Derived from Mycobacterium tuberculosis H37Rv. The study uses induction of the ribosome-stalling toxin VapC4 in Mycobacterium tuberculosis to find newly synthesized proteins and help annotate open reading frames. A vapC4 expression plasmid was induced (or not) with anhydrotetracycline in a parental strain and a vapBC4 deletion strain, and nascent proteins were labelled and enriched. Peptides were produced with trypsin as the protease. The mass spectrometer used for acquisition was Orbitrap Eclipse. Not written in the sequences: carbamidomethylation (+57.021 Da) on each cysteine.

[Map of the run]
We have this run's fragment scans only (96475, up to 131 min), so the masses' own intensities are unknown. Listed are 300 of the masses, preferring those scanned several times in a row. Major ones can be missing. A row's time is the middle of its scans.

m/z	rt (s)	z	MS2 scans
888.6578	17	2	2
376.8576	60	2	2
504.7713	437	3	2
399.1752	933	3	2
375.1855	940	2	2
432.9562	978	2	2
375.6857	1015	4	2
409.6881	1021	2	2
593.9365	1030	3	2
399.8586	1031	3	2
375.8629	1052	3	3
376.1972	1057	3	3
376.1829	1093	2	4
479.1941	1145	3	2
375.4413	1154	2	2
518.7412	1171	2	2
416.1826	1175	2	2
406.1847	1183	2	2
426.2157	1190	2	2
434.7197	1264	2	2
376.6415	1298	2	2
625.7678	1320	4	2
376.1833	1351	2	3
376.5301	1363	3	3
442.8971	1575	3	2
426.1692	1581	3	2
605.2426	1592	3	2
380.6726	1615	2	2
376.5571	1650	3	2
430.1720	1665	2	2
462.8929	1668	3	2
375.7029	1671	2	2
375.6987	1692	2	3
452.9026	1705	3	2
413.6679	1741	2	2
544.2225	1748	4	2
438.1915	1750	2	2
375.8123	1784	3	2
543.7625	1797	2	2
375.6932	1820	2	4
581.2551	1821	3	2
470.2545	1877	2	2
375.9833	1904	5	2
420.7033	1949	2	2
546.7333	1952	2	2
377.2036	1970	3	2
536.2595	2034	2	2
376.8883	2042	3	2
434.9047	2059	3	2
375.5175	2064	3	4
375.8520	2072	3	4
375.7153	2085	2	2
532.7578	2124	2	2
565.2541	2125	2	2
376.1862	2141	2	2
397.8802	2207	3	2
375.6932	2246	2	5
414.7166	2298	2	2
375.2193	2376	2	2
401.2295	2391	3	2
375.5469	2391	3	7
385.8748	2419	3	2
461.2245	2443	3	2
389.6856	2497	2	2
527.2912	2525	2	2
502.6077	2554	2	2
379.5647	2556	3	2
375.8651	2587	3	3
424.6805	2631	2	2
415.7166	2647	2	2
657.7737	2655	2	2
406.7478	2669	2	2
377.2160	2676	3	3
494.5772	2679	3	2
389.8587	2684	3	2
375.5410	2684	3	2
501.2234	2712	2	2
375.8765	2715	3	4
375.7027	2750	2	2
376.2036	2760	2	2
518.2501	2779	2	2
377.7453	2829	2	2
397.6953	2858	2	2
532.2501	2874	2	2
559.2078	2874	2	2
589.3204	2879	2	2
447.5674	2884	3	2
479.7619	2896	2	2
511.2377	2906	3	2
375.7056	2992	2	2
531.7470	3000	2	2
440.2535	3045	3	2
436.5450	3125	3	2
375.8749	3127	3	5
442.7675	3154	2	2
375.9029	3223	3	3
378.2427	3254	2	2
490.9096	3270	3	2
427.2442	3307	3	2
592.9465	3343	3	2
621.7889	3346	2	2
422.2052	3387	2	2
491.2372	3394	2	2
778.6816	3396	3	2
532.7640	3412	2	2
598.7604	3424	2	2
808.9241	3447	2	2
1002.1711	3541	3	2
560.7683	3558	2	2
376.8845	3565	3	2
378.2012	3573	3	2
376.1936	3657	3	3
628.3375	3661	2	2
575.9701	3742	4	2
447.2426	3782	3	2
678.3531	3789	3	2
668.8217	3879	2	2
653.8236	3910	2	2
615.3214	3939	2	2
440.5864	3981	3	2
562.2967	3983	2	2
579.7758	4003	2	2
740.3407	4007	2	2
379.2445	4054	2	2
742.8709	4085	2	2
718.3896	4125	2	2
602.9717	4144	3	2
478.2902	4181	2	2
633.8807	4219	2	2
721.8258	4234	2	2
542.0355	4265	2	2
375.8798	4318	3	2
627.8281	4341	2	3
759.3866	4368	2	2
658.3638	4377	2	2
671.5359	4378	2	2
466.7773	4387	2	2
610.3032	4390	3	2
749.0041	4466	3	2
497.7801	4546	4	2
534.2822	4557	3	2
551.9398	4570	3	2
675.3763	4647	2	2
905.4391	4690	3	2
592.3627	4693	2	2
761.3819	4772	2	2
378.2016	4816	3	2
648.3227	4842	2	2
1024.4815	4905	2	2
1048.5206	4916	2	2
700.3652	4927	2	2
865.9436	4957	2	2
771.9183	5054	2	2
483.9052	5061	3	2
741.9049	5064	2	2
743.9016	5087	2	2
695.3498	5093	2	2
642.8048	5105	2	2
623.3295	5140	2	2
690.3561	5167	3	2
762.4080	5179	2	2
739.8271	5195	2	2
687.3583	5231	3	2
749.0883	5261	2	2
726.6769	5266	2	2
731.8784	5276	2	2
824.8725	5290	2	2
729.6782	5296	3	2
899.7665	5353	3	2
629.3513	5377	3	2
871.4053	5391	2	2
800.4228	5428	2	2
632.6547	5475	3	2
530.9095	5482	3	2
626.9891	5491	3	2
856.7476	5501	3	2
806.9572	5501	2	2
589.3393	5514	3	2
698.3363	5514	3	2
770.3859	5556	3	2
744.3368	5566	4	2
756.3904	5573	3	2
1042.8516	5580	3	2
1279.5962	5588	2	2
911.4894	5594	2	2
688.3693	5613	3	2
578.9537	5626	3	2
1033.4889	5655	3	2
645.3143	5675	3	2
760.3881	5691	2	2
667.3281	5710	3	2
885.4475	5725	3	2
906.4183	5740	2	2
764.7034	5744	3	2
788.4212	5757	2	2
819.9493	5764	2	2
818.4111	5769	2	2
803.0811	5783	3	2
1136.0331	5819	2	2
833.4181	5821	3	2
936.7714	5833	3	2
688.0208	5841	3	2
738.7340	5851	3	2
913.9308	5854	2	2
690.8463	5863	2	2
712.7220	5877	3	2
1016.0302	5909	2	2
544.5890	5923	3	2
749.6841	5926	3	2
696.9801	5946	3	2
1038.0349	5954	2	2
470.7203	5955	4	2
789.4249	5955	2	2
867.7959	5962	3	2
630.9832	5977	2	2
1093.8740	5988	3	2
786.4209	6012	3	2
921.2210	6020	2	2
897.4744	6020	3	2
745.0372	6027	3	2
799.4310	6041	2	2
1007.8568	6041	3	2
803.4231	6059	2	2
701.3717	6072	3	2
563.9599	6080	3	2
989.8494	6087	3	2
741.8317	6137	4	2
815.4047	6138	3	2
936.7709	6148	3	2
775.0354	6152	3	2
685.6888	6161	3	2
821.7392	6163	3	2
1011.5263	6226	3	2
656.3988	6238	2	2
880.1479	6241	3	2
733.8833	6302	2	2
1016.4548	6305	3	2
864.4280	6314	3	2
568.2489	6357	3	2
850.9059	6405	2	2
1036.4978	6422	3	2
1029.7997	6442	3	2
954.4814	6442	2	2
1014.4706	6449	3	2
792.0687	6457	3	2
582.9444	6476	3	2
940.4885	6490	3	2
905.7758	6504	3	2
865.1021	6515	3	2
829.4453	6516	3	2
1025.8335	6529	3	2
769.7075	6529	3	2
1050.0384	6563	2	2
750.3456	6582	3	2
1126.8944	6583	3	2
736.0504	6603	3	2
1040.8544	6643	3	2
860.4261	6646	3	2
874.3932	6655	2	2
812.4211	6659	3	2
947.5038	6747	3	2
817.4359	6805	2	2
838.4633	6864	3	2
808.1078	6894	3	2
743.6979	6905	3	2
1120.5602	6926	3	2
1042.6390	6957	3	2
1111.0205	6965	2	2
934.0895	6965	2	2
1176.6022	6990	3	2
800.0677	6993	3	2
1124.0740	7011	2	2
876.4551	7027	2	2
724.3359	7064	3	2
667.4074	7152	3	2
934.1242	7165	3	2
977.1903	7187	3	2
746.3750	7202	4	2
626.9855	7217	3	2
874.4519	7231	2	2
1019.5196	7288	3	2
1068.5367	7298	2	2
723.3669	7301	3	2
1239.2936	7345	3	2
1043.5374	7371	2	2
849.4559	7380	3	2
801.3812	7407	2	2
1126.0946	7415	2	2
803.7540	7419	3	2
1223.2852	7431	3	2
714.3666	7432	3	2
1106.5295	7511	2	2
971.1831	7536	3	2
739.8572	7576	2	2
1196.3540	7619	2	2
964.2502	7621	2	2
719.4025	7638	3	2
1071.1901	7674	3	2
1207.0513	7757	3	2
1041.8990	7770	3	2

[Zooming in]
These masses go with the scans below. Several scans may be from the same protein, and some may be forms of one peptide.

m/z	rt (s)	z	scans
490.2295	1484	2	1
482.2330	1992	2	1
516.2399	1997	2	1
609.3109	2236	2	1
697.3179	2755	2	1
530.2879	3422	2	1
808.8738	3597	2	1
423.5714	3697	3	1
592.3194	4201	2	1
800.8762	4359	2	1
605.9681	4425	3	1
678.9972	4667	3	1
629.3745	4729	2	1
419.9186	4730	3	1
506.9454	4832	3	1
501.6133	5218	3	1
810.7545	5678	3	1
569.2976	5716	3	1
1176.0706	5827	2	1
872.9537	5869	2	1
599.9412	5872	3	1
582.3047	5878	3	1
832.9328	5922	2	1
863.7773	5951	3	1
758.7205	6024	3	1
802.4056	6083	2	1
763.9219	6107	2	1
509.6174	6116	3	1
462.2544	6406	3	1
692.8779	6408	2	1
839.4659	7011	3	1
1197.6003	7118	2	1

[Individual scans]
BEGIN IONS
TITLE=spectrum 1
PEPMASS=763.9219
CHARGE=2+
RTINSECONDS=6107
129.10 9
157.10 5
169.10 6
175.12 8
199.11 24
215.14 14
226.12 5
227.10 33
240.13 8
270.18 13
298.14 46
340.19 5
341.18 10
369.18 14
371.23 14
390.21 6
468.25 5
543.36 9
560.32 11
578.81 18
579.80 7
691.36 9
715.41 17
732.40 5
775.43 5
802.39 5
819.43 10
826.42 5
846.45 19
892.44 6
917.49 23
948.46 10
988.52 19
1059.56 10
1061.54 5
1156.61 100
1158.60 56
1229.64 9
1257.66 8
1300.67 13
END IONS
Peptide call: GVLTPAAAMGDALLAR - 99%
Protein: Trans-acting enoyl reductase (Rv2953, P9WGV5)
Ions assigned: 1156.61 y12, 199.11 internal-TP, 917.49 y9, 846.45 y8, 988.52 y10, 578.81 y12++, 715.41 y7, 215.14 internal-LT, 371.23 b4, 270.18 b3, 341.18 internal-TPAA, 1059.56 y11, 129.10 a2, 543.36 y5, 175.12 y1, 240.13 internal-PAA, 1257.66 y13, 169.10 internal-PA, 157.10 b2

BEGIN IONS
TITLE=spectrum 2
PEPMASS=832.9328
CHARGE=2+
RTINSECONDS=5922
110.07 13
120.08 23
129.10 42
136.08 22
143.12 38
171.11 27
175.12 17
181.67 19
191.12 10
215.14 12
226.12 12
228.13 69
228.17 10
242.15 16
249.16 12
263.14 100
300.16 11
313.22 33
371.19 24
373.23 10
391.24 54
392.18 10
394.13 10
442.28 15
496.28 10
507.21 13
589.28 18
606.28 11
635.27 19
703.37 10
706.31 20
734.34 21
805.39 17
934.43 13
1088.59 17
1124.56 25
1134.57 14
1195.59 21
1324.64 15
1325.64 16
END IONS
Peptide call: VAGLEAGADDYLVKPF - 90%
Protein: Transcriptional regulatory protein PrrA (prrA, P9WGM1)
Ions assigned: 263.14 y2, 228.13 b3, 391.24 y3, 143.12 a2, 171.11 b2, 1124.56 y10, 371.19 internal-AGLE, 120.08 immonium F, 136.08 immonium Y, 1195.59 y11, 242.15 internal-AGL, 1325.64 y12 M+1, 1324.64 y12, 507.21 internal-DDYL, 300.16 internal-GLE, 392.18 internal-DYL, 373.23 y3-H2O, 228.17 internal-VK

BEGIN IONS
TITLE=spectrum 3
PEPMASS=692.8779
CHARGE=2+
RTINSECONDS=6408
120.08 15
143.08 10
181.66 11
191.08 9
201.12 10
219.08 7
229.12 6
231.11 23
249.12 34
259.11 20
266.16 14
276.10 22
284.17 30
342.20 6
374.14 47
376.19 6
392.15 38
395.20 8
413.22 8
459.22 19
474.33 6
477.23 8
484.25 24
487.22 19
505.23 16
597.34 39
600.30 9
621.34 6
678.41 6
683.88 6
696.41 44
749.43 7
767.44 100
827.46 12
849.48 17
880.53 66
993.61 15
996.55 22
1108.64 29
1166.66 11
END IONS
Peptide call: EFDLLAVLAEHK - 99%
Protein: Transcriptional regulatory protein PrrA (prrA, P9WGM1)
Ions assigned: 767.44 y7, 880.53 y8, 374.14 b3-H2O, 696.41 y6, 597.34 y5, 392.15 b3, 249.12 a2, 284.17 y2, 1108.64 y10, 484.25 y4, 259.11 b2-H2O, 487.22 b4-H2O, 505.23 b4, 993.61 y9, 120.08 immonium F, 266.16 y2-H2O, 201.12 internal-DL-CO, 600.30 b5-H2O, 477.23 a4, 413.22 y3, 395.20 y3-H2O, 749.43 y7-H2O, 376.19 internal-FDL, 229.12 internal-DL, 683.88 precursor-H2O++, 342.20 internal-DLL

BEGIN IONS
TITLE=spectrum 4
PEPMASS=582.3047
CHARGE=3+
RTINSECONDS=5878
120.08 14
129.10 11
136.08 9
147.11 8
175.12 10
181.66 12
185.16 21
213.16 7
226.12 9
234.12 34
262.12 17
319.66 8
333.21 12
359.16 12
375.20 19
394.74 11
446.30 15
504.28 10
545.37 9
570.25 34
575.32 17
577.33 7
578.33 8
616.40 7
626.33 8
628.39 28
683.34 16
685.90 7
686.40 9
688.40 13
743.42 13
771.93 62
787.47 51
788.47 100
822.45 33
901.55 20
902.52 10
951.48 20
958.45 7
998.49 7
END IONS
Peptide call: VLVVDDDSDVLASLER - 90%
Protein: Transcriptional regulatory protein PrrA (prrA, P9WGM1)
Ions assigned: 787.47 y7, 185.16 a2, 575.32 y5, 688.40 y6, 175.12 y1, 504.28 y4, 958.45 b9, 213.16 b2
Probably co-isolated: DKDPNLTGDDIREGLAAVISVK, 4+, precursor 582.31. Ions: 147.11 y1, 333.21 y3, 359.16 b3, 446.30 y4, 545.37 y5, 570.25 b5, 616.40 y6, 683.34 b6

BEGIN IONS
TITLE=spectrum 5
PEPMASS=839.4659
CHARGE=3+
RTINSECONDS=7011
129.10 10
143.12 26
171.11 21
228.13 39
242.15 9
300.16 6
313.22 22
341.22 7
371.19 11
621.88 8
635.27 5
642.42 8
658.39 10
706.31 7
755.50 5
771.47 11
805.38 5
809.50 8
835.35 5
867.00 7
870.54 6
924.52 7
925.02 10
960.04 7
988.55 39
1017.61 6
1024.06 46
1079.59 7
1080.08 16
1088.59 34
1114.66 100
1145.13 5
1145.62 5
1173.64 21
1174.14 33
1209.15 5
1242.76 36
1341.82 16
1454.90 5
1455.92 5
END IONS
Relative to scan 2, this peptide measures about 851.52 Da heavier. Recurring here: that scan's b2 and b3. Moved by the same mass: that scan's y2 to 1114.66 (y10 here), y3 to 1242.76 (y11 here).
Peptide call: VAGLEAGADDYLVKPFVLAELVAR - 99%
Protein: Transcriptional regulatory protein PrrA (prrA, P9WGM1)
Ions assigned: 1114.66 y10, 1024.06 y19++, 988.55 y18++, 228.13 b3, 1242.76 y11, 1088.59 y20++, 1174.14 y22++ M+1, 143.12 a2, 313.22 a4, 171.11 b2, 1173.64 y22++, 1341.82 y12, 1080.08 y20-NH3++, 771.47 y7, 371.19 internal-AGLE, 658.39 y6, 925.02 y16++ M+1, 242.15 internal-AGL, 621.88 y11++, 809.50 y14++, 960.04 y17++, 867.00 y15++, 924.52 y16++, 341.22 b4, 1079.59 y20-H2O++, 1017.61 y9, 300.16 internal-GLE, 870.54 y8, 1454.90 y13, 1455.92 y13 M+1, 1209.15 y23++, 1145.13 y21++

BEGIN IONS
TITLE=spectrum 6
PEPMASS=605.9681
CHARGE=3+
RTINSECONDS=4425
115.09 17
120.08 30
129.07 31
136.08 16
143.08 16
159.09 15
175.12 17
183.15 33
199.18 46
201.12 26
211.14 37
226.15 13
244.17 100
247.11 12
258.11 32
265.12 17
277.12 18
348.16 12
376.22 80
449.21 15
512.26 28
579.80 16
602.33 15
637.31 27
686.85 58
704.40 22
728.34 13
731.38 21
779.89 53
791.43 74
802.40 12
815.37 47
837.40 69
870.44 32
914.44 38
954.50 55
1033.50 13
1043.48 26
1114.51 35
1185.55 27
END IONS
Peptide call: ILGAFEAAEVSTDHAER - 99%
Protein: Type II NADH:quinone oxidoreductase NdhA (ndhA, P95200)
Ions assigned: 815.37 y7, 199.18 a2, 914.44 y8, 1114.51 y10, 120.08 immonium F, 512.26 y4, 1185.55 y11, 1043.48 y9, 175.12 y1, 449.21 y8-NH3++, 728.34 y6, 348.16 internal-AFE
Probably co-isolated: GAEYSVDFVPK, 2+, precursor 606.30. Ions: 129.07 b2, 244.17 y2, 258.11 b3, 704.40 y6, 791.43 y7, 954.50 y8

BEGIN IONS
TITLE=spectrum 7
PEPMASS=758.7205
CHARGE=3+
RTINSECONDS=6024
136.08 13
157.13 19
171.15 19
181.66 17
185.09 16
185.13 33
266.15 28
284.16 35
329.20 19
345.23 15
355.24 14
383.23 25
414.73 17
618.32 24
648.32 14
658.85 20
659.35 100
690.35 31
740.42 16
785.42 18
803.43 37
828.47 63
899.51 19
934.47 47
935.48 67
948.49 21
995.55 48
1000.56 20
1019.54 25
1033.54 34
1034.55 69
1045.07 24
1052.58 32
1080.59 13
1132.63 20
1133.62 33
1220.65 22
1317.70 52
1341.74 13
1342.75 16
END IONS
Peptide call: GSTATSSSETITVGPLEVDIPGR - 60%
Protein: Transcriptional regulatory protein PrrA (prrA, P9WGM1), if the peptide is right
Ions assigned: 1034.55 y10-H2O, 995.55 y9, 1133.62 y11-H2O, 1052.58 y10, 618.32 y12-NH3++, 329.20 y3, 785.42 y7

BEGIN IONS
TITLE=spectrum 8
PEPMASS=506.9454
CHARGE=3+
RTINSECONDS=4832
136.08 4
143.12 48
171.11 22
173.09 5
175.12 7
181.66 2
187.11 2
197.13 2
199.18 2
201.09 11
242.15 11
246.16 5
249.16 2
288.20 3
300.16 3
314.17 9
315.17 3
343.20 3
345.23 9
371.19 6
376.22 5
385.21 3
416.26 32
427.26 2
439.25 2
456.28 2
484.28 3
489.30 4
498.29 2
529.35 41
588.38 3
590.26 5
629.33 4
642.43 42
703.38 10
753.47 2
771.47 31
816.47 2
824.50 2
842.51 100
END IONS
Peptide call: M(+15.99)NKAELIDVLTQK - 90%
Protein: DNA-binding protein HupB (hupB, P9WMK7)
Ions assigned: 376.22 y3, 590.26 b5, 489.30 y4, 343.20 y6-H2O++, 588.38 y5, 456.28 y8-H2O++

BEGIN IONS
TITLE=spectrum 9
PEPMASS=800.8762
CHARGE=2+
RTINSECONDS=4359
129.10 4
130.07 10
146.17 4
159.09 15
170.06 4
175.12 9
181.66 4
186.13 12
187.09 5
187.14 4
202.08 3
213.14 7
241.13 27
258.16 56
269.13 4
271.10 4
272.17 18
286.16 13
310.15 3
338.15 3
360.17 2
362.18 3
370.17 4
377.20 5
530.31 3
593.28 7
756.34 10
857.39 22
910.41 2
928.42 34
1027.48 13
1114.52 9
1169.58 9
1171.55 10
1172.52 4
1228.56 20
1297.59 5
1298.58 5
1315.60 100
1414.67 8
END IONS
Peptide call: WVSGGSVATYSEAMR - 99%
Protein: Trans-acting enoyl reductase (Rv2953, P9WGV5)
Ions assigned: 1315.60 y13, 258.16 a2, 928.42 y8, 857.39 y7, 1228.56 y12, 159.09 immonium W, 286.16 b2, 1027.48 y9, 1171.55 y11, 756.34 y6, 175.12 y1, 1114.52 y10, 1414.67 y14, 593.28 y5, 1297.59 y13-H2O, 1298.58 y13-NH3, 377.20 y3, 202.08 internal-SGG, 910.41 y8-H2O, 360.17 y3-NH3

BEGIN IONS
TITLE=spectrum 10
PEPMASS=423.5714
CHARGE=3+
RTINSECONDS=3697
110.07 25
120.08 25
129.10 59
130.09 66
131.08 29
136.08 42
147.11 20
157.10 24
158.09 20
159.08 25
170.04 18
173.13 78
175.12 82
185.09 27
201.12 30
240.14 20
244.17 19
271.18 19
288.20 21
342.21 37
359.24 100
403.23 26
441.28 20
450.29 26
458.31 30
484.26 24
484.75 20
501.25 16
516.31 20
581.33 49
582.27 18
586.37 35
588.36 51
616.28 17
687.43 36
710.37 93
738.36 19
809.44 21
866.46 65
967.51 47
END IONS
Peptide call: KAQIIVDYYR - 90%
Protein: Ribonucleoside-diphosphate reductase subunit beta nrdF1 (nrdF1, P9WH73)
Ions assigned: 175.12 y1, 136.08 immonium Y, 158.09 y1-NH3, 441.28 b4, 616.28 y4, 501.25 y3

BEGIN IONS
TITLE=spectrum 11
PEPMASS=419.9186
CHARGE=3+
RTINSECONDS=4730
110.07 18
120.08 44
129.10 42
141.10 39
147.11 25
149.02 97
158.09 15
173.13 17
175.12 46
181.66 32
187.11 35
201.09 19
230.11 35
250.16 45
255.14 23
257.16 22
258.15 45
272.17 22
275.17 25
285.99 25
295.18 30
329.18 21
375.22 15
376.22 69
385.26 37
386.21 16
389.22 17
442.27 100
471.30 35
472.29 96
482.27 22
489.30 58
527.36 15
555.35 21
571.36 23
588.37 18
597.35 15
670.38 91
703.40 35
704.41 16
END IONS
Compared with scan 8, this peptide measures about 261.08 Da lighter. Recurring here: scan 8's y3, y4 and y5. Shifted by that mass: that scan's b5 to 329.18 (b3 here).
Peptide call: KAELIDVLTQK - 99%
Protein: DNA-binding protein HupB (hupB, P9WMK7)
Ions assigned: 442.27 b4, 670.38 b6, 376.22 y3, 489.30 y4, 258.15 y2-NH3, 129.10 y1-H2O, 471.30 y4-H2O, 703.40 y6, 275.17 y2, 147.11 y1, 257.16 y2-H2O, 329.18 b3, 555.35 b5, 588.37 y5, 527.36 a5

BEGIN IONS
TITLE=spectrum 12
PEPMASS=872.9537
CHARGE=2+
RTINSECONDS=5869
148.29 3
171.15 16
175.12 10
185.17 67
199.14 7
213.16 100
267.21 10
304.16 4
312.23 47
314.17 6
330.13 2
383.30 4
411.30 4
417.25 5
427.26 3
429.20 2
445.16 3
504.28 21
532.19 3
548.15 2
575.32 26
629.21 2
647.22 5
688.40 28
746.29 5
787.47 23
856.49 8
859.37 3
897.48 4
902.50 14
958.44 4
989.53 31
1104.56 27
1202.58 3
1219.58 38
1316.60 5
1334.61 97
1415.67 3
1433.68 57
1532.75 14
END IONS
Same neutral mass as scan 4, in a different charge state and at about the same time. Recurring here: scan 4's b2, b9, y1, y4, y5, y6 and y7.
Peptide call: VLVVDDDSDVLASLER - 99%
Protein: Transcriptional regulatory protein PrrA (prrA, P9WGM1)
Ions assigned: 213.16 b2, 1334.61 y12, 185.17 a2, 1433.68 y13, 312.23 b3, 1219.58 y11, 989.53 y9, 688.40 y6, 1104.56 y10, 575.32 y5, 787.47 y7, 504.28 y4, 171.15 internal-VV-CO, 1532.75 y14, 902.50 y8, 175.12 y1, 199.14 internal-VV, 314.17 internal-VVD, 1316.60 y12-H2O, 417.25 y3, 304.16 y2, 411.30 b4, 958.44 b9, 383.30 a4, 445.16 internal-VDDD, 1415.67 y13-H2O, 427.26 internal-LVVD, 429.20 internal-VVDD, 330.13 internal-VDD

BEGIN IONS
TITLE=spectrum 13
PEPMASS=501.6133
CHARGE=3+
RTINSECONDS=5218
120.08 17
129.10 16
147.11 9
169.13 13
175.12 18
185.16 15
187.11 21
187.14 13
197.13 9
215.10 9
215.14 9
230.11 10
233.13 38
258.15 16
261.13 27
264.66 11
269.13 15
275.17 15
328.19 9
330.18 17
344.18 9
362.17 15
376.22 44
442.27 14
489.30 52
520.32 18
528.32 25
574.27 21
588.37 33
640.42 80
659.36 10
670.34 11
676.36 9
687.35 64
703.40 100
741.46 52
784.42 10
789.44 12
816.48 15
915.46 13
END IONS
Compared with scan 8, the neutral mass is about 16.00 Da lighter. The peaks in common include that scan's y3, y4 and y5. Shifted by that mass: scan 8's b5 to 574.27.
Peptide call: MNKAELIDVLTQK - 99%
Protein: DNA-binding protein HupB (hupB, P9WMK7)
Ions assigned: 703.40 y6, 687.35 b6, 489.30 y4, 376.22 y3, 588.37 y5, 574.27 b5, 187.11 internal-DV-CO, 258.15 y2-NH3, 129.10 y1-H2O, 275.17 y2, 816.48 y7, 442.27 internal-KAEL, 915.46 b8, 187.14 internal-LT-CO, 230.11 internal-TQ, 659.36 a6, 344.18 b6++, 147.11 y1, 197.13 internal-LT-H2O, 215.10 internal-DV, 328.19 internal-IDV, 215.14 internal-LT

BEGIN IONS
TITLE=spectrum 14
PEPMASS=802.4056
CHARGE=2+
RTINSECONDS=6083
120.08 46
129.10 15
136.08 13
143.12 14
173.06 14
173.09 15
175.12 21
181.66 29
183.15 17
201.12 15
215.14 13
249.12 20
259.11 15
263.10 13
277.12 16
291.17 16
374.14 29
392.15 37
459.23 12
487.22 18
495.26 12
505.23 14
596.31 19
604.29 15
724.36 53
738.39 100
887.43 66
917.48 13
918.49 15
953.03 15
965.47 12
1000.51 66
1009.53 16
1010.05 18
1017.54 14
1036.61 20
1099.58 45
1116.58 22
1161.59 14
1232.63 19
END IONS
Peptide call: EFDIVLYGATGFSGK - 99%
Protein: Trans-acting enoyl reductase (Rv2953, P9WGV5)
Ions assigned: 1000.51 y10, 887.43 y9, 724.36 y8, 120.08 immonium F, 1099.58 y11, 392.15 b3, 374.14 b3-H2O, 249.12 a2, 596.31 y6, 487.22 b4-H2O, 277.12 b2, 291.17 y3, 604.29 b5, 259.11 b2-H2O, 173.09 internal-AT, 129.10 y1-H2O, 505.23 b4, 263.10 internal-FD, 136.08 immonium Y, 495.26 y5

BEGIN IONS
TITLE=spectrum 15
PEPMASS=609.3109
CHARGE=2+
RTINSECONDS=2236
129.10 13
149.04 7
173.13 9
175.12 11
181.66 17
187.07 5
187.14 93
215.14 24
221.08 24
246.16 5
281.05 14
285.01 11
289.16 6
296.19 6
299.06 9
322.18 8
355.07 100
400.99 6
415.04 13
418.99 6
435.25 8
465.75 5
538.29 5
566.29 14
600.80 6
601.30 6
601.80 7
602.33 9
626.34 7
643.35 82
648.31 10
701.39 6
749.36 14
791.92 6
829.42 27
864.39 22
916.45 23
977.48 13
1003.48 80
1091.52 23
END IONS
Peptide call: TLSSGEPSAVGGR - 99%
Protein: Type II NADH:quinone oxidoreductase NdhA (ndhA, P95200)
Ions assigned: 187.14 a2, 643.35 y7, 1003.48 y11, 829.42 y9, 215.14 b2, 916.45 y10, 175.12 y1, 322.18 y7++, 601.80 precursor-NH3++ M+2, 601.30 precursor-NH3++ M+1, 289.16 y3, 600.80 precursor-NH3++, 187.07 internal-GE
Probably co-isolated: KNIDTGMGVER, 2+, precursor 610.31. Ions: 648.31 y6, 749.36 y7, 864.39 y8, 977.48 y9, 1091.52 y10

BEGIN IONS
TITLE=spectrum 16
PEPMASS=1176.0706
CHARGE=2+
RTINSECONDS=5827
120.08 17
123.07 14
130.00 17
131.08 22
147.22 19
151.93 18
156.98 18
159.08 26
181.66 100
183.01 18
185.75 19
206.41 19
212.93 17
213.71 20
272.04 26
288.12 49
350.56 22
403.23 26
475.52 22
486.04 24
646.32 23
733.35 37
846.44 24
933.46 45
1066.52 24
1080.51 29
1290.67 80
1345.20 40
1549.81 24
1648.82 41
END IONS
Peptide call: SAELSQSPSSSPLFSLSGADIDR - 90%
Protein: L-threonine dehydratase biosynthetic IlvA (ilvA, P9WG95)
Ions assigned: 1290.67 y12, 288.12 b3, 933.46 y9, 1648.82 y16, 733.35 y7, 1080.51 y10, 403.23 y3, 159.08 b2, 846.44 y8, 646.32 y6, 131.08 a2, 120.08 immonium F

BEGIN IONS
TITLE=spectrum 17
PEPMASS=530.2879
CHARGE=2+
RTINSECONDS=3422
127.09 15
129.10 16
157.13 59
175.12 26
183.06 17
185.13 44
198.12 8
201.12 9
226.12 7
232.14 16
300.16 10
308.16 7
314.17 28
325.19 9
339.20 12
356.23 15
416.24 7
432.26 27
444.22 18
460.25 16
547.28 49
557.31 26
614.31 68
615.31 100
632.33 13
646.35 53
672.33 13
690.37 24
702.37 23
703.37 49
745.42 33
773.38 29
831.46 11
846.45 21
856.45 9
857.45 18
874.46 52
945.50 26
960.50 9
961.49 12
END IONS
Peptide call: VNGVDVDLTK - 90%
Protein: Transcriptional regulatory protein PrrA (prrA, P9WGM1)
Ions assigned: 690.37 y6, 846.45 y8, 129.10 y1-H2O, 960.50 y9
Probably co-isolated: DGITDLPDGR, 2+, precursor 529.76. Ions: 175.12 y1, 232.14 y2, 444.22 y4, 557.31 y5, 672.33 y6, 773.38 y7

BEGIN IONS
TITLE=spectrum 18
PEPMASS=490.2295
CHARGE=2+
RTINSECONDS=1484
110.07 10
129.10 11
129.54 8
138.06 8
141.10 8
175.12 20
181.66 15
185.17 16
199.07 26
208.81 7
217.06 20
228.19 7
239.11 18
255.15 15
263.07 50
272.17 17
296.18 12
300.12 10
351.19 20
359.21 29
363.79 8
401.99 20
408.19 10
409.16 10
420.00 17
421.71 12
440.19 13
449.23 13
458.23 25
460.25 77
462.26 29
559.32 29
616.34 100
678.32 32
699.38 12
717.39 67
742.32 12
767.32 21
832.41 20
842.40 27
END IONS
Peptide call: M(+15.99)DTGVTSPR - 99%
Protein: Transcriptional regulatory protein PrrA (prrA, P9WGM1)
Ions assigned: 616.34 y6, 460.25 y4, 717.39 y7, 263.07 b2, 359.21 y3, 559.32 y5, 199.07 b2-CH4SO, 458.23 precursor-CH4SO++, 832.41 y8, 175.12 y1, 272.17 y2, 255.15 y2-NH3, 699.38 y7-H2O, 408.19 y8-NH3++, 300.12 b3-CH4SO

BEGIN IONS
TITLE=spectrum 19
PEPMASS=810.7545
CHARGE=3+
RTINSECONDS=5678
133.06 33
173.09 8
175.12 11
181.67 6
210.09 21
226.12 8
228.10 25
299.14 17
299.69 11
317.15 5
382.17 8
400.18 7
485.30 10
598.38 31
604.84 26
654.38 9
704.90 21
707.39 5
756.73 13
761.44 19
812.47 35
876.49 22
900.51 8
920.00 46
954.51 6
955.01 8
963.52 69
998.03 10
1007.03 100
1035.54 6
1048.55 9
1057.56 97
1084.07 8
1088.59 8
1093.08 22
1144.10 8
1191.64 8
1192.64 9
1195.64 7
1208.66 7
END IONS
Peptide call: GSTATSSSETITVGPLEVDIPGRR - 99%
Protein: Transcriptional regulatory protein PrrA (prrA, P9WGM1)
Ions assigned: 1007.03 y19++, 1057.56 y20++, 963.52 y18++, 920.00 y17++, 812.47 y7, 598.38 y5, 604.84 y11++, 228.10 b3-H2O, 1093.08 y21++, 876.49 y16++, 704.90 y13++, 761.44 y14++, 299.14 b4-H2O, 175.12 y1, 299.69 y5++, 998.03 y19-H2O++, 485.30 y4, 654.38 y12++, 1048.55 y20-H2O++, 1192.64 y11-NH3 M+1, 173.09 internal-TA, 955.01 y18-NH3++, 1084.07 y21-H2O++, 1191.64 y11-NH3, 400.18 b5-H2O, 954.51 y18-H2O++, 317.15 b4

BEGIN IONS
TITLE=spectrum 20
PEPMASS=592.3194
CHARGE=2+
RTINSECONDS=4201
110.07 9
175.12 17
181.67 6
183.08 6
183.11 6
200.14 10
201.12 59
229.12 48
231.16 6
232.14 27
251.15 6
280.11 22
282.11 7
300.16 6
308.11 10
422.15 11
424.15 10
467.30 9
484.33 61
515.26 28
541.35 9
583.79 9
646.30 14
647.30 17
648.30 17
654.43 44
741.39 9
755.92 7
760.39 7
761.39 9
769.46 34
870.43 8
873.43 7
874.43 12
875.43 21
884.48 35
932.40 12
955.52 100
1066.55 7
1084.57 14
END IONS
Peptide call: VEADDGLPVIR - 99%
Protein: Putative antitoxin VapB38 (vapB38, P9WJ25)
Ions assigned: 955.52 y9, 484.33 y4, 201.12 a2, 229.12 b2, 654.43 y6, 884.48 y8, 769.46 y7, 175.12 y1, 1084.57 y10, 467.30 y4-NH3, 1066.55 y10-H2O, 300.16 b3
Probably co-isolated: CFNIMPADGR, 2+, precursor 590.77. Ions: 232.14 y2, 308.11 b2, 422.15 b3, 515.26 y5, 646.30 y6, 873.43 y8

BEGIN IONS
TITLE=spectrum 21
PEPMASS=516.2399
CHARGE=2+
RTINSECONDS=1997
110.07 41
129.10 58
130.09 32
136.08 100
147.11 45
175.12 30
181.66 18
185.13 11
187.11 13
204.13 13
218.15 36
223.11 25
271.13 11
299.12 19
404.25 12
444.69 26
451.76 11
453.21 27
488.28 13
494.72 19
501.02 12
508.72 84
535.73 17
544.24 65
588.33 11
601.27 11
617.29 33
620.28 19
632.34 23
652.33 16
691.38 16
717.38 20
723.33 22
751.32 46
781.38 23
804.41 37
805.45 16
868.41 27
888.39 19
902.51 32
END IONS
Peptide call: YSETM(+15.99)SLGK - 99%
Protein: Trans-acting enoyl reductase (Rv2953, P9WGV5)
Ions assigned: 136.08 immonium Y, 129.10 y1-H2O, 147.11 y1, 804.41 y8-CH4SO, 130.09 y1-NH3, 868.41 y8, 223.11 a2, 781.38 y7, 717.38 y7-CH4SO, 652.33 y6, 187.11 y2-NH3, 204.13 y2, 404.25 y4, 588.33 y6-CH4SO

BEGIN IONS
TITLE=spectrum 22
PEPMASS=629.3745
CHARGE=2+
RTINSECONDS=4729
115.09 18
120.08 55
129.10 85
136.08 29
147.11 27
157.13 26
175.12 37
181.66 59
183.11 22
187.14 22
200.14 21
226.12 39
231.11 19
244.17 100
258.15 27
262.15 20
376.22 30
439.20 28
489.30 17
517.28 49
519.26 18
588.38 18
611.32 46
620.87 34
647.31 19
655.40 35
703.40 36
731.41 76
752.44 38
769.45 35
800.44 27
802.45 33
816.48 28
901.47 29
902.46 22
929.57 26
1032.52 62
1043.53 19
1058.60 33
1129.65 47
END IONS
The same neutral mass as scan 11, in a different charge state and at about the same time. Recurring here: scan 11's y1, y3, y4, y5 and y6.
Peptide call: KAELIDVLTQK - 99%
Protein: DNA-binding protein HupB (hupB, P9WMK7)
Ions assigned: 129.10 y1-H2O, 1129.65 y10, 703.40 y6, 769.45 b7, 620.87 precursor-NH3++, 376.22 y3, 816.48 y7, 258.15 y2-NH3, 147.11 y1, 929.57 y8, 183.11 b2-NH3, 200.14 b2, 588.38 y5, 489.30 y4

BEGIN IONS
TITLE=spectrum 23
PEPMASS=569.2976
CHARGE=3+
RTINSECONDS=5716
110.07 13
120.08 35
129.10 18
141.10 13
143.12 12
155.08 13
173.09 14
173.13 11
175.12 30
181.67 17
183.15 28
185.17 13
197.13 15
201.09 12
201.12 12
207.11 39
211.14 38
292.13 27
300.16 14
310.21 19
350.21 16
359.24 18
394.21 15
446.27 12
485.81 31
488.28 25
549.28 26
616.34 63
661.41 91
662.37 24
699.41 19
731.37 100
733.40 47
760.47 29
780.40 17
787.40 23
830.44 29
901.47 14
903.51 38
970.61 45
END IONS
Peptide call: LSGFEVATAVDGAEALR - 99%
Protein: Transcriptional regulatory protein PrrA (prrA, P9WGM1)
Ions assigned: 731.37 y7, 616.34 y6, 120.08 immonium F, 175.12 y1, 830.44 y8, 292.13 internal-SGF, 488.28 y4, 787.40 b8-H2O, 359.24 y3, 901.47 y9, 300.16 internal-EVA, 201.12 b2, 173.13 a2

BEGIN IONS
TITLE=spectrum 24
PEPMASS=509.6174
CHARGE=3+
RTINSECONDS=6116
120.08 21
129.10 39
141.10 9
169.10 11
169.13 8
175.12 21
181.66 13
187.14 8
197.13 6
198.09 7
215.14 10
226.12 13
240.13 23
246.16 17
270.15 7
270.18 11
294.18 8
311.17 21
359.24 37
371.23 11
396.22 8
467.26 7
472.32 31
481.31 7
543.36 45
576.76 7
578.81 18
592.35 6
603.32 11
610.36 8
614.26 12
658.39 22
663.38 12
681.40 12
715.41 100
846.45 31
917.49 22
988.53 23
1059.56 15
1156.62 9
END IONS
The same neutral mass as scan 1, in a different charge state and at about the same time. The peaks in common include scan 1's y5, y7, y8, y9, y10, y11, y12 and y12++.
Peptide call: GVLTPAAAMGDALLAR - 99%
Protein: Trans-acting enoyl reductase (Rv2953, P9WGV5)
Ions assigned: 715.41 y7, 543.36 y5, 129.10 a2, 359.24 y3, 472.32 y4, 846.45 y8, 240.13 internal-PAA, 988.53 y10, 658.39 y6, 917.49 y9, 175.12 y1, 311.17 internal-PAAA, 578.81 y12++, 246.16 y2, 1059.56 y11, 681.40 b8, 663.38 b8-H2O, 270.18 b3, 169.10 internal-PA, 371.23 b4, 215.14 internal-LT, 1156.62 y12, 141.10 internal-PA-CO, 610.36 b7, 187.14 internal-LT-CO, 270.15 internal-TPA, 592.35 b7-H2O, 197.13 internal-LT-H2O

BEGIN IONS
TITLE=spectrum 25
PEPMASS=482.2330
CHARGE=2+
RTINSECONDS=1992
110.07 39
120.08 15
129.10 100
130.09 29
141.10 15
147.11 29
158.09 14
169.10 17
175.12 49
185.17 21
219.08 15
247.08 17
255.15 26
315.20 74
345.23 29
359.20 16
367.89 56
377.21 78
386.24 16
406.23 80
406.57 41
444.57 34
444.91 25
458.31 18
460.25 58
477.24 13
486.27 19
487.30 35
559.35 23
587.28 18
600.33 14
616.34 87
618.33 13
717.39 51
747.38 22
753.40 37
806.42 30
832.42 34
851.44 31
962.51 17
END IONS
Against scan 18, this peptide measures about 15.99 Da lighter. The peaks in common include that scan's y1, y3, y4, y6, y7 and y8. Moved by the same mass: that scan's b2 to 247.08.
Peptide call: MDTGVTSPR - 99%
Protein: Transcriptional regulatory protein PrrA (prrA, P9WGM1)
Ions assigned: 616.34 y6, 460.25 y4, 717.39 y7, 175.12 y1, 832.42 y8, 255.15 y2-NH3, 247.08 b2, 359.20 y3, 219.08 a2, 158.09 y1-NH3
Probably co-isolated: LRESFGGSKPAPAK, 3+, precursor 482.27. Ions: 147.11 y1, 315.20 y3, 386.24 y4, 486.27 b4, 747.38 b7, 962.51 b9

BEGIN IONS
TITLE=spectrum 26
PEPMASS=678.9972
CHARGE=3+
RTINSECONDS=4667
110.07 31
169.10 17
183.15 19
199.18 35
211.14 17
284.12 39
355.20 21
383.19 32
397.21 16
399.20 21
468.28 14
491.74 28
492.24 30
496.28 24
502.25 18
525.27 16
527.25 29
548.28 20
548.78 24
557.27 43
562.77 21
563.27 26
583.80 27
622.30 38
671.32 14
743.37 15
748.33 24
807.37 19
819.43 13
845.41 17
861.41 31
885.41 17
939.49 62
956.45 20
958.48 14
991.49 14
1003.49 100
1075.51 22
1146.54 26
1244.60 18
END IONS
Peptide call: RSVEDGTGELCDTDLVLR - 60%
Protein: Trans-acting enoyl reductase (Rv2953, P9WGV5), if the peptide is right
Ions assigned: 991.49 y8
Probably co-isolated: IPADVIDAYHAAT, 2+, precursor 678.84. Ions: 211.14 b2, 397.21 b4, 399.20 y4, 496.28 b5, 748.33 y7, 861.41 y8, 1075.51 y10, 1146.54 y11

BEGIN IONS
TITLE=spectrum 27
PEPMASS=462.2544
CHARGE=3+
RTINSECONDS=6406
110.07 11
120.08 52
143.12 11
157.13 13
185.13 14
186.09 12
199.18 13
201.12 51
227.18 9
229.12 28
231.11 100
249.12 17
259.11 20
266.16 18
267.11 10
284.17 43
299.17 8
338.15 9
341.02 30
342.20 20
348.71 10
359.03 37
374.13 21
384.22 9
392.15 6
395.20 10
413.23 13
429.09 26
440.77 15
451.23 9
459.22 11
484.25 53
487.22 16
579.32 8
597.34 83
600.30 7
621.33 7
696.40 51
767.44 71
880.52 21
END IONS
Same neutral mass as scan 3, in a different charge state and at about the same time. Recurring here: that scan's b3, y2, y4, y5, y6, y7 and y8.
Peptide call: EFDLLAVLAEHK - 99%
Protein: Transcriptional regulatory protein PrrA (prrA, P9WGM1)
Ions assigned: 597.34 y5, 767.44 y7, 484.25 y4, 120.08 immonium F, 201.12 internal-DL-CO, 696.40 y6, 284.17 y2, 229.12 internal-DL, 374.13 b3-H2O, 880.52 y8, 342.20 internal-DLL, 259.11 b2-H2O, 266.16 y2-H2O, 249.12 a2, 487.22 b4-H2O, 440.77 y8++, 185.13 internal-LA, 157.13 internal-LA-CO, 199.18 internal-LL-CO, 110.07 immonium H, 267.11 internal-EH, 348.71 y6++, 395.20 y3-H2O, 451.23 internal-LAEH, 338.15 internal-AEH, 227.18 internal-LL, 384.22 y7++, 299.17 y5++, 579.32 y5-H2O, 600.30 b5-H2O, 392.15 b3

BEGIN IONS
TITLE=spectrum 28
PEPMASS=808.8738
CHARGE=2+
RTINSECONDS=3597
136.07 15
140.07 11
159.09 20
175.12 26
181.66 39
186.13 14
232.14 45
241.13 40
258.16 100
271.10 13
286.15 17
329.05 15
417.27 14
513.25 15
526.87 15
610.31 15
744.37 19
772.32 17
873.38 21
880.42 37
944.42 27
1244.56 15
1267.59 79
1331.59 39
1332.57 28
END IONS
Relative to scan 9, this peptide measures about 16.00 Da heavier. Recurring here: that scan's b2 and y1. Moved by the same mass: scan 9's y6 to 772.32, y7 to 873.38, y8 to 944.42, y12 to 1244.56, y13 to 1331.59.
Peptide call: WVSGGSVATYSEAM(+15.99)R - 90%
Protein: Trans-acting enoyl reductase (Rv2953, P9WGV5)
Ions assigned: 258.16 a2, 1267.59 y13-CH4SO, 1331.59 y13, 880.42 y8-CH4SO, 944.42 y8, 175.12 y1, 873.38 y7, 159.09 immonium W, 744.37 b8, 286.15 b2, 772.32 y6, 1244.56 y12, 136.07 immonium Y

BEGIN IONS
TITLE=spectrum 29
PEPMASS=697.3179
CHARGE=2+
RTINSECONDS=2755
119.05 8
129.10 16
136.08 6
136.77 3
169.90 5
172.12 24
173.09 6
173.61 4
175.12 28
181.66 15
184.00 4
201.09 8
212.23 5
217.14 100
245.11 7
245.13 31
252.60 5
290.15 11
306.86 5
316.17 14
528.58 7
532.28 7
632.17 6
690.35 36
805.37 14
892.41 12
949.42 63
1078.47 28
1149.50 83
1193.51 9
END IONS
Peptide call: MIAEGSDGTEIDR - 99%
Protein: Type II NADH:quinone oxidoreductase NdhA (ndhA, P95200)
Ions assigned: 217.14 a2, 1149.50 y11, 949.42 y9, 690.35 y6, 245.13 b2, 1078.47 y10, 175.12 y1, 316.17 b3, 805.37 y7, 892.41 y8, 290.15 y2, 201.09 internal-AE, 532.28 y4, 173.09 internal-AE-CO

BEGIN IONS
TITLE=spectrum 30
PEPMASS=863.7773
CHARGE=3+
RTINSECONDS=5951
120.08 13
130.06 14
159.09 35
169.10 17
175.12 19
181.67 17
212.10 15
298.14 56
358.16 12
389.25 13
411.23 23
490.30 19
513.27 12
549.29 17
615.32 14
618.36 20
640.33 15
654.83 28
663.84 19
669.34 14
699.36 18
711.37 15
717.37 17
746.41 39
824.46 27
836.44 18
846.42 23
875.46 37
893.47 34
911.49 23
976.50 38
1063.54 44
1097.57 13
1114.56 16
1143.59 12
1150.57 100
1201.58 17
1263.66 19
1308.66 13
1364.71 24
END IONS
Peptide call: IPLSNDLASWQTLSSTEQQTTIR - 99%
Protein: Ribonucleoside-diphosphate reductase subunit beta nrdF1 (nrdF1, P9WH73)
Ions assigned: 1150.57 y10, 1063.54 y9, 746.41 y6, 976.50 y8, 875.46 y7, 159.09 immonium W, 893.47 b9-H2O, 824.46 b8, 1364.71 y12, 911.49 b9, 618.36 y5, 490.30 y4, 175.12 y1, 1263.66 y11, 640.33 b6, 1097.57 b10, 1308.66 b12-H2O, 389.25 y3

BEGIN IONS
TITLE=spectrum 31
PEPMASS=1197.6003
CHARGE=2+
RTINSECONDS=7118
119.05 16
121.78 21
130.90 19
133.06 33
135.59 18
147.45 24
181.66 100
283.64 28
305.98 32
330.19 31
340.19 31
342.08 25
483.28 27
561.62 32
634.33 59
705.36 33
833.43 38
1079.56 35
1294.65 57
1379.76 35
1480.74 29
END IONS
Peptide call: DLAPELAGFWTGGFVQAPFNTR - 90%
Protein: Trans-acting enoyl reductase (Rv2953, P9WGV5)
Ions assigned: 634.33 y5, 1294.65 y12, 833.43 y7, 1079.56 y9, 705.36 y6, 340.19 internal-PEL, 1480.74 y13

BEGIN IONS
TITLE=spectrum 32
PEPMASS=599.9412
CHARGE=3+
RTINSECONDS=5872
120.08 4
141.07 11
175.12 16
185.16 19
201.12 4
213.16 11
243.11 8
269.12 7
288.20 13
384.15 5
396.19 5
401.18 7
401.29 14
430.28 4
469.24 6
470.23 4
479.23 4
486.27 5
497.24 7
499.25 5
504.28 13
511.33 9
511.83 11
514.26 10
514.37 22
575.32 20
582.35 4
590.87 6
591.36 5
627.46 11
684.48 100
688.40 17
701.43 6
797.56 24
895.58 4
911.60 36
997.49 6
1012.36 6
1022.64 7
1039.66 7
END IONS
Peptide call: VLVVDDDSDVLASLER plus an iron(III) ion in place of three protons (+52.911 Da), site not determined - 40%
Protein: Transcriptional regulatory protein PrrA (prrA, P9WGM1), if the peptide is right
Ions assigned: 575.32 y5, 185.16 a2, 688.40 y6, 175.12 y1, 504.28 y4, 213.16 b2, 486.27 y4-H2O

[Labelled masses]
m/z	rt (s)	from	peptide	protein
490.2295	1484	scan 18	M(+15.99)DTGVTSPR	prrA
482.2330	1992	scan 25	MDTGVTSPR	prrA
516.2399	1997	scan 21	YSETM(+15.99)SLGK	Rv2953
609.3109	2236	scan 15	TLSSGEPSAVGGR	ndhA
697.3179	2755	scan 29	MIAEGSDGTEIDR	ndhA
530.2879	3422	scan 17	VNGVDVDLTK	prrA
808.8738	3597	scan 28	WVSGGSVATYSEAM(+15.99)R	Rv2953
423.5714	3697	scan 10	KAQIIVDYYR	nrdF1
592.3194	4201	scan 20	VEADDGLPVIR	vapB38
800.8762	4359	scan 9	WVSGGSVATYSEAMR	Rv2953
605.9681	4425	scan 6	ILGAFEAAEVSTDHAER	ndhA
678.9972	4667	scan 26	RSVEDGTGELCDTDLVLR (uncertain)	Rv2953, if the peptide is right
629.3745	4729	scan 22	KAELIDVLTQK	hupB
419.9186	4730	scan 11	KAELIDVLTQK	hupB
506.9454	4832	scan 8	M(+15.99)NKAELIDVLTQK	hupB
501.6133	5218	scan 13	MNKAELIDVLTQK	hupB
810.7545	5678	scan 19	GSTATSSSETITVGPLEVDIPGRR	prrA
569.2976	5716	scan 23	LSGFEVATAVDGAEALR	prrA
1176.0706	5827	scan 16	SAELSQSPSSSPLFSLSGADIDR	ilvA
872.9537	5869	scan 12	VLVVDDDSDVLASLER	prrA
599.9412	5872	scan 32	VLVVDDDSDVLASLER + an iron(III) ion in place of three protons (+52.911 Da) (site open) (only a guess)	prrA, if the peptide is right
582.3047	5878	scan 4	VLVVDDDSDVLASLER	prrA
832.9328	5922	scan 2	VAGLEAGADDYLVKPF	prrA
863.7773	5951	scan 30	IPLSNDLASWQTLSSTEQQTTIR	nrdF1
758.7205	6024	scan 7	GSTATSSSETITVGPLEVDIPGR (uncertain)	prrA, if the peptide is right
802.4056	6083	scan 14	EFDIVLYGATGFSGK	Rv2953
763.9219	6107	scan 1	GVLTPAAAMGDALLAR	Rv2953
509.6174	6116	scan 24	GVLTPAAAMGDALLAR	Rv2953
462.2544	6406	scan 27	EFDLLAVLAEHK	prrA
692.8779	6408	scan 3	EFDLLAVLAEHK	prrA
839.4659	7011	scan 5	VAGLEAGADDYLVKPFVLAELVAR	prrA
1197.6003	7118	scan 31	DLAPELAGFWTGGFVQAPFNTR	Rv2953

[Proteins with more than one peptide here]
- Scans 1, 9, 14, 21, 24, 28 and 31: 5 peptides of Trans-acting enoyl reductase (Rv2953, P9WGV5). These scans cover residues 7-21, 180-194, 235-256, 275-283 and 389-404 of its 418 residues. Scan 26 may belong here too.
- Scans 2, 3, 4, 5, 12, 17, 18, 19, 23, 25 and 27: 8 peptides of Transcriptional regulatory protein PrrA (prrA, P9WGM1). These scans cover residues 1-25, 29-45, 95-118, 127-150, 153-162 and 164-175 of its 233 residues. Scans 7 and 32 may belong here too.
- Scans 6, 15 and 29: 3 peptides of Type II NADH:quinone oxidoreductase NdhA (ndhA, P95200). These scans cover residues 2-14, 151-167 and 288-300 of its 470 residues.
- Scans 8, 11, 13 and 22: 2 peptides of DNA-binding protein HupB (hupB, P9WMK7). These scans cover residues 3-15 of its 216 residues.
- Scans 10 and 30: 2 peptides of Ribonucleoside-diphosphate reductase subunit beta nrdF1 (nrdF1, P9WH73). These scans cover residues 39-61 and 137-146 of its 322 residues.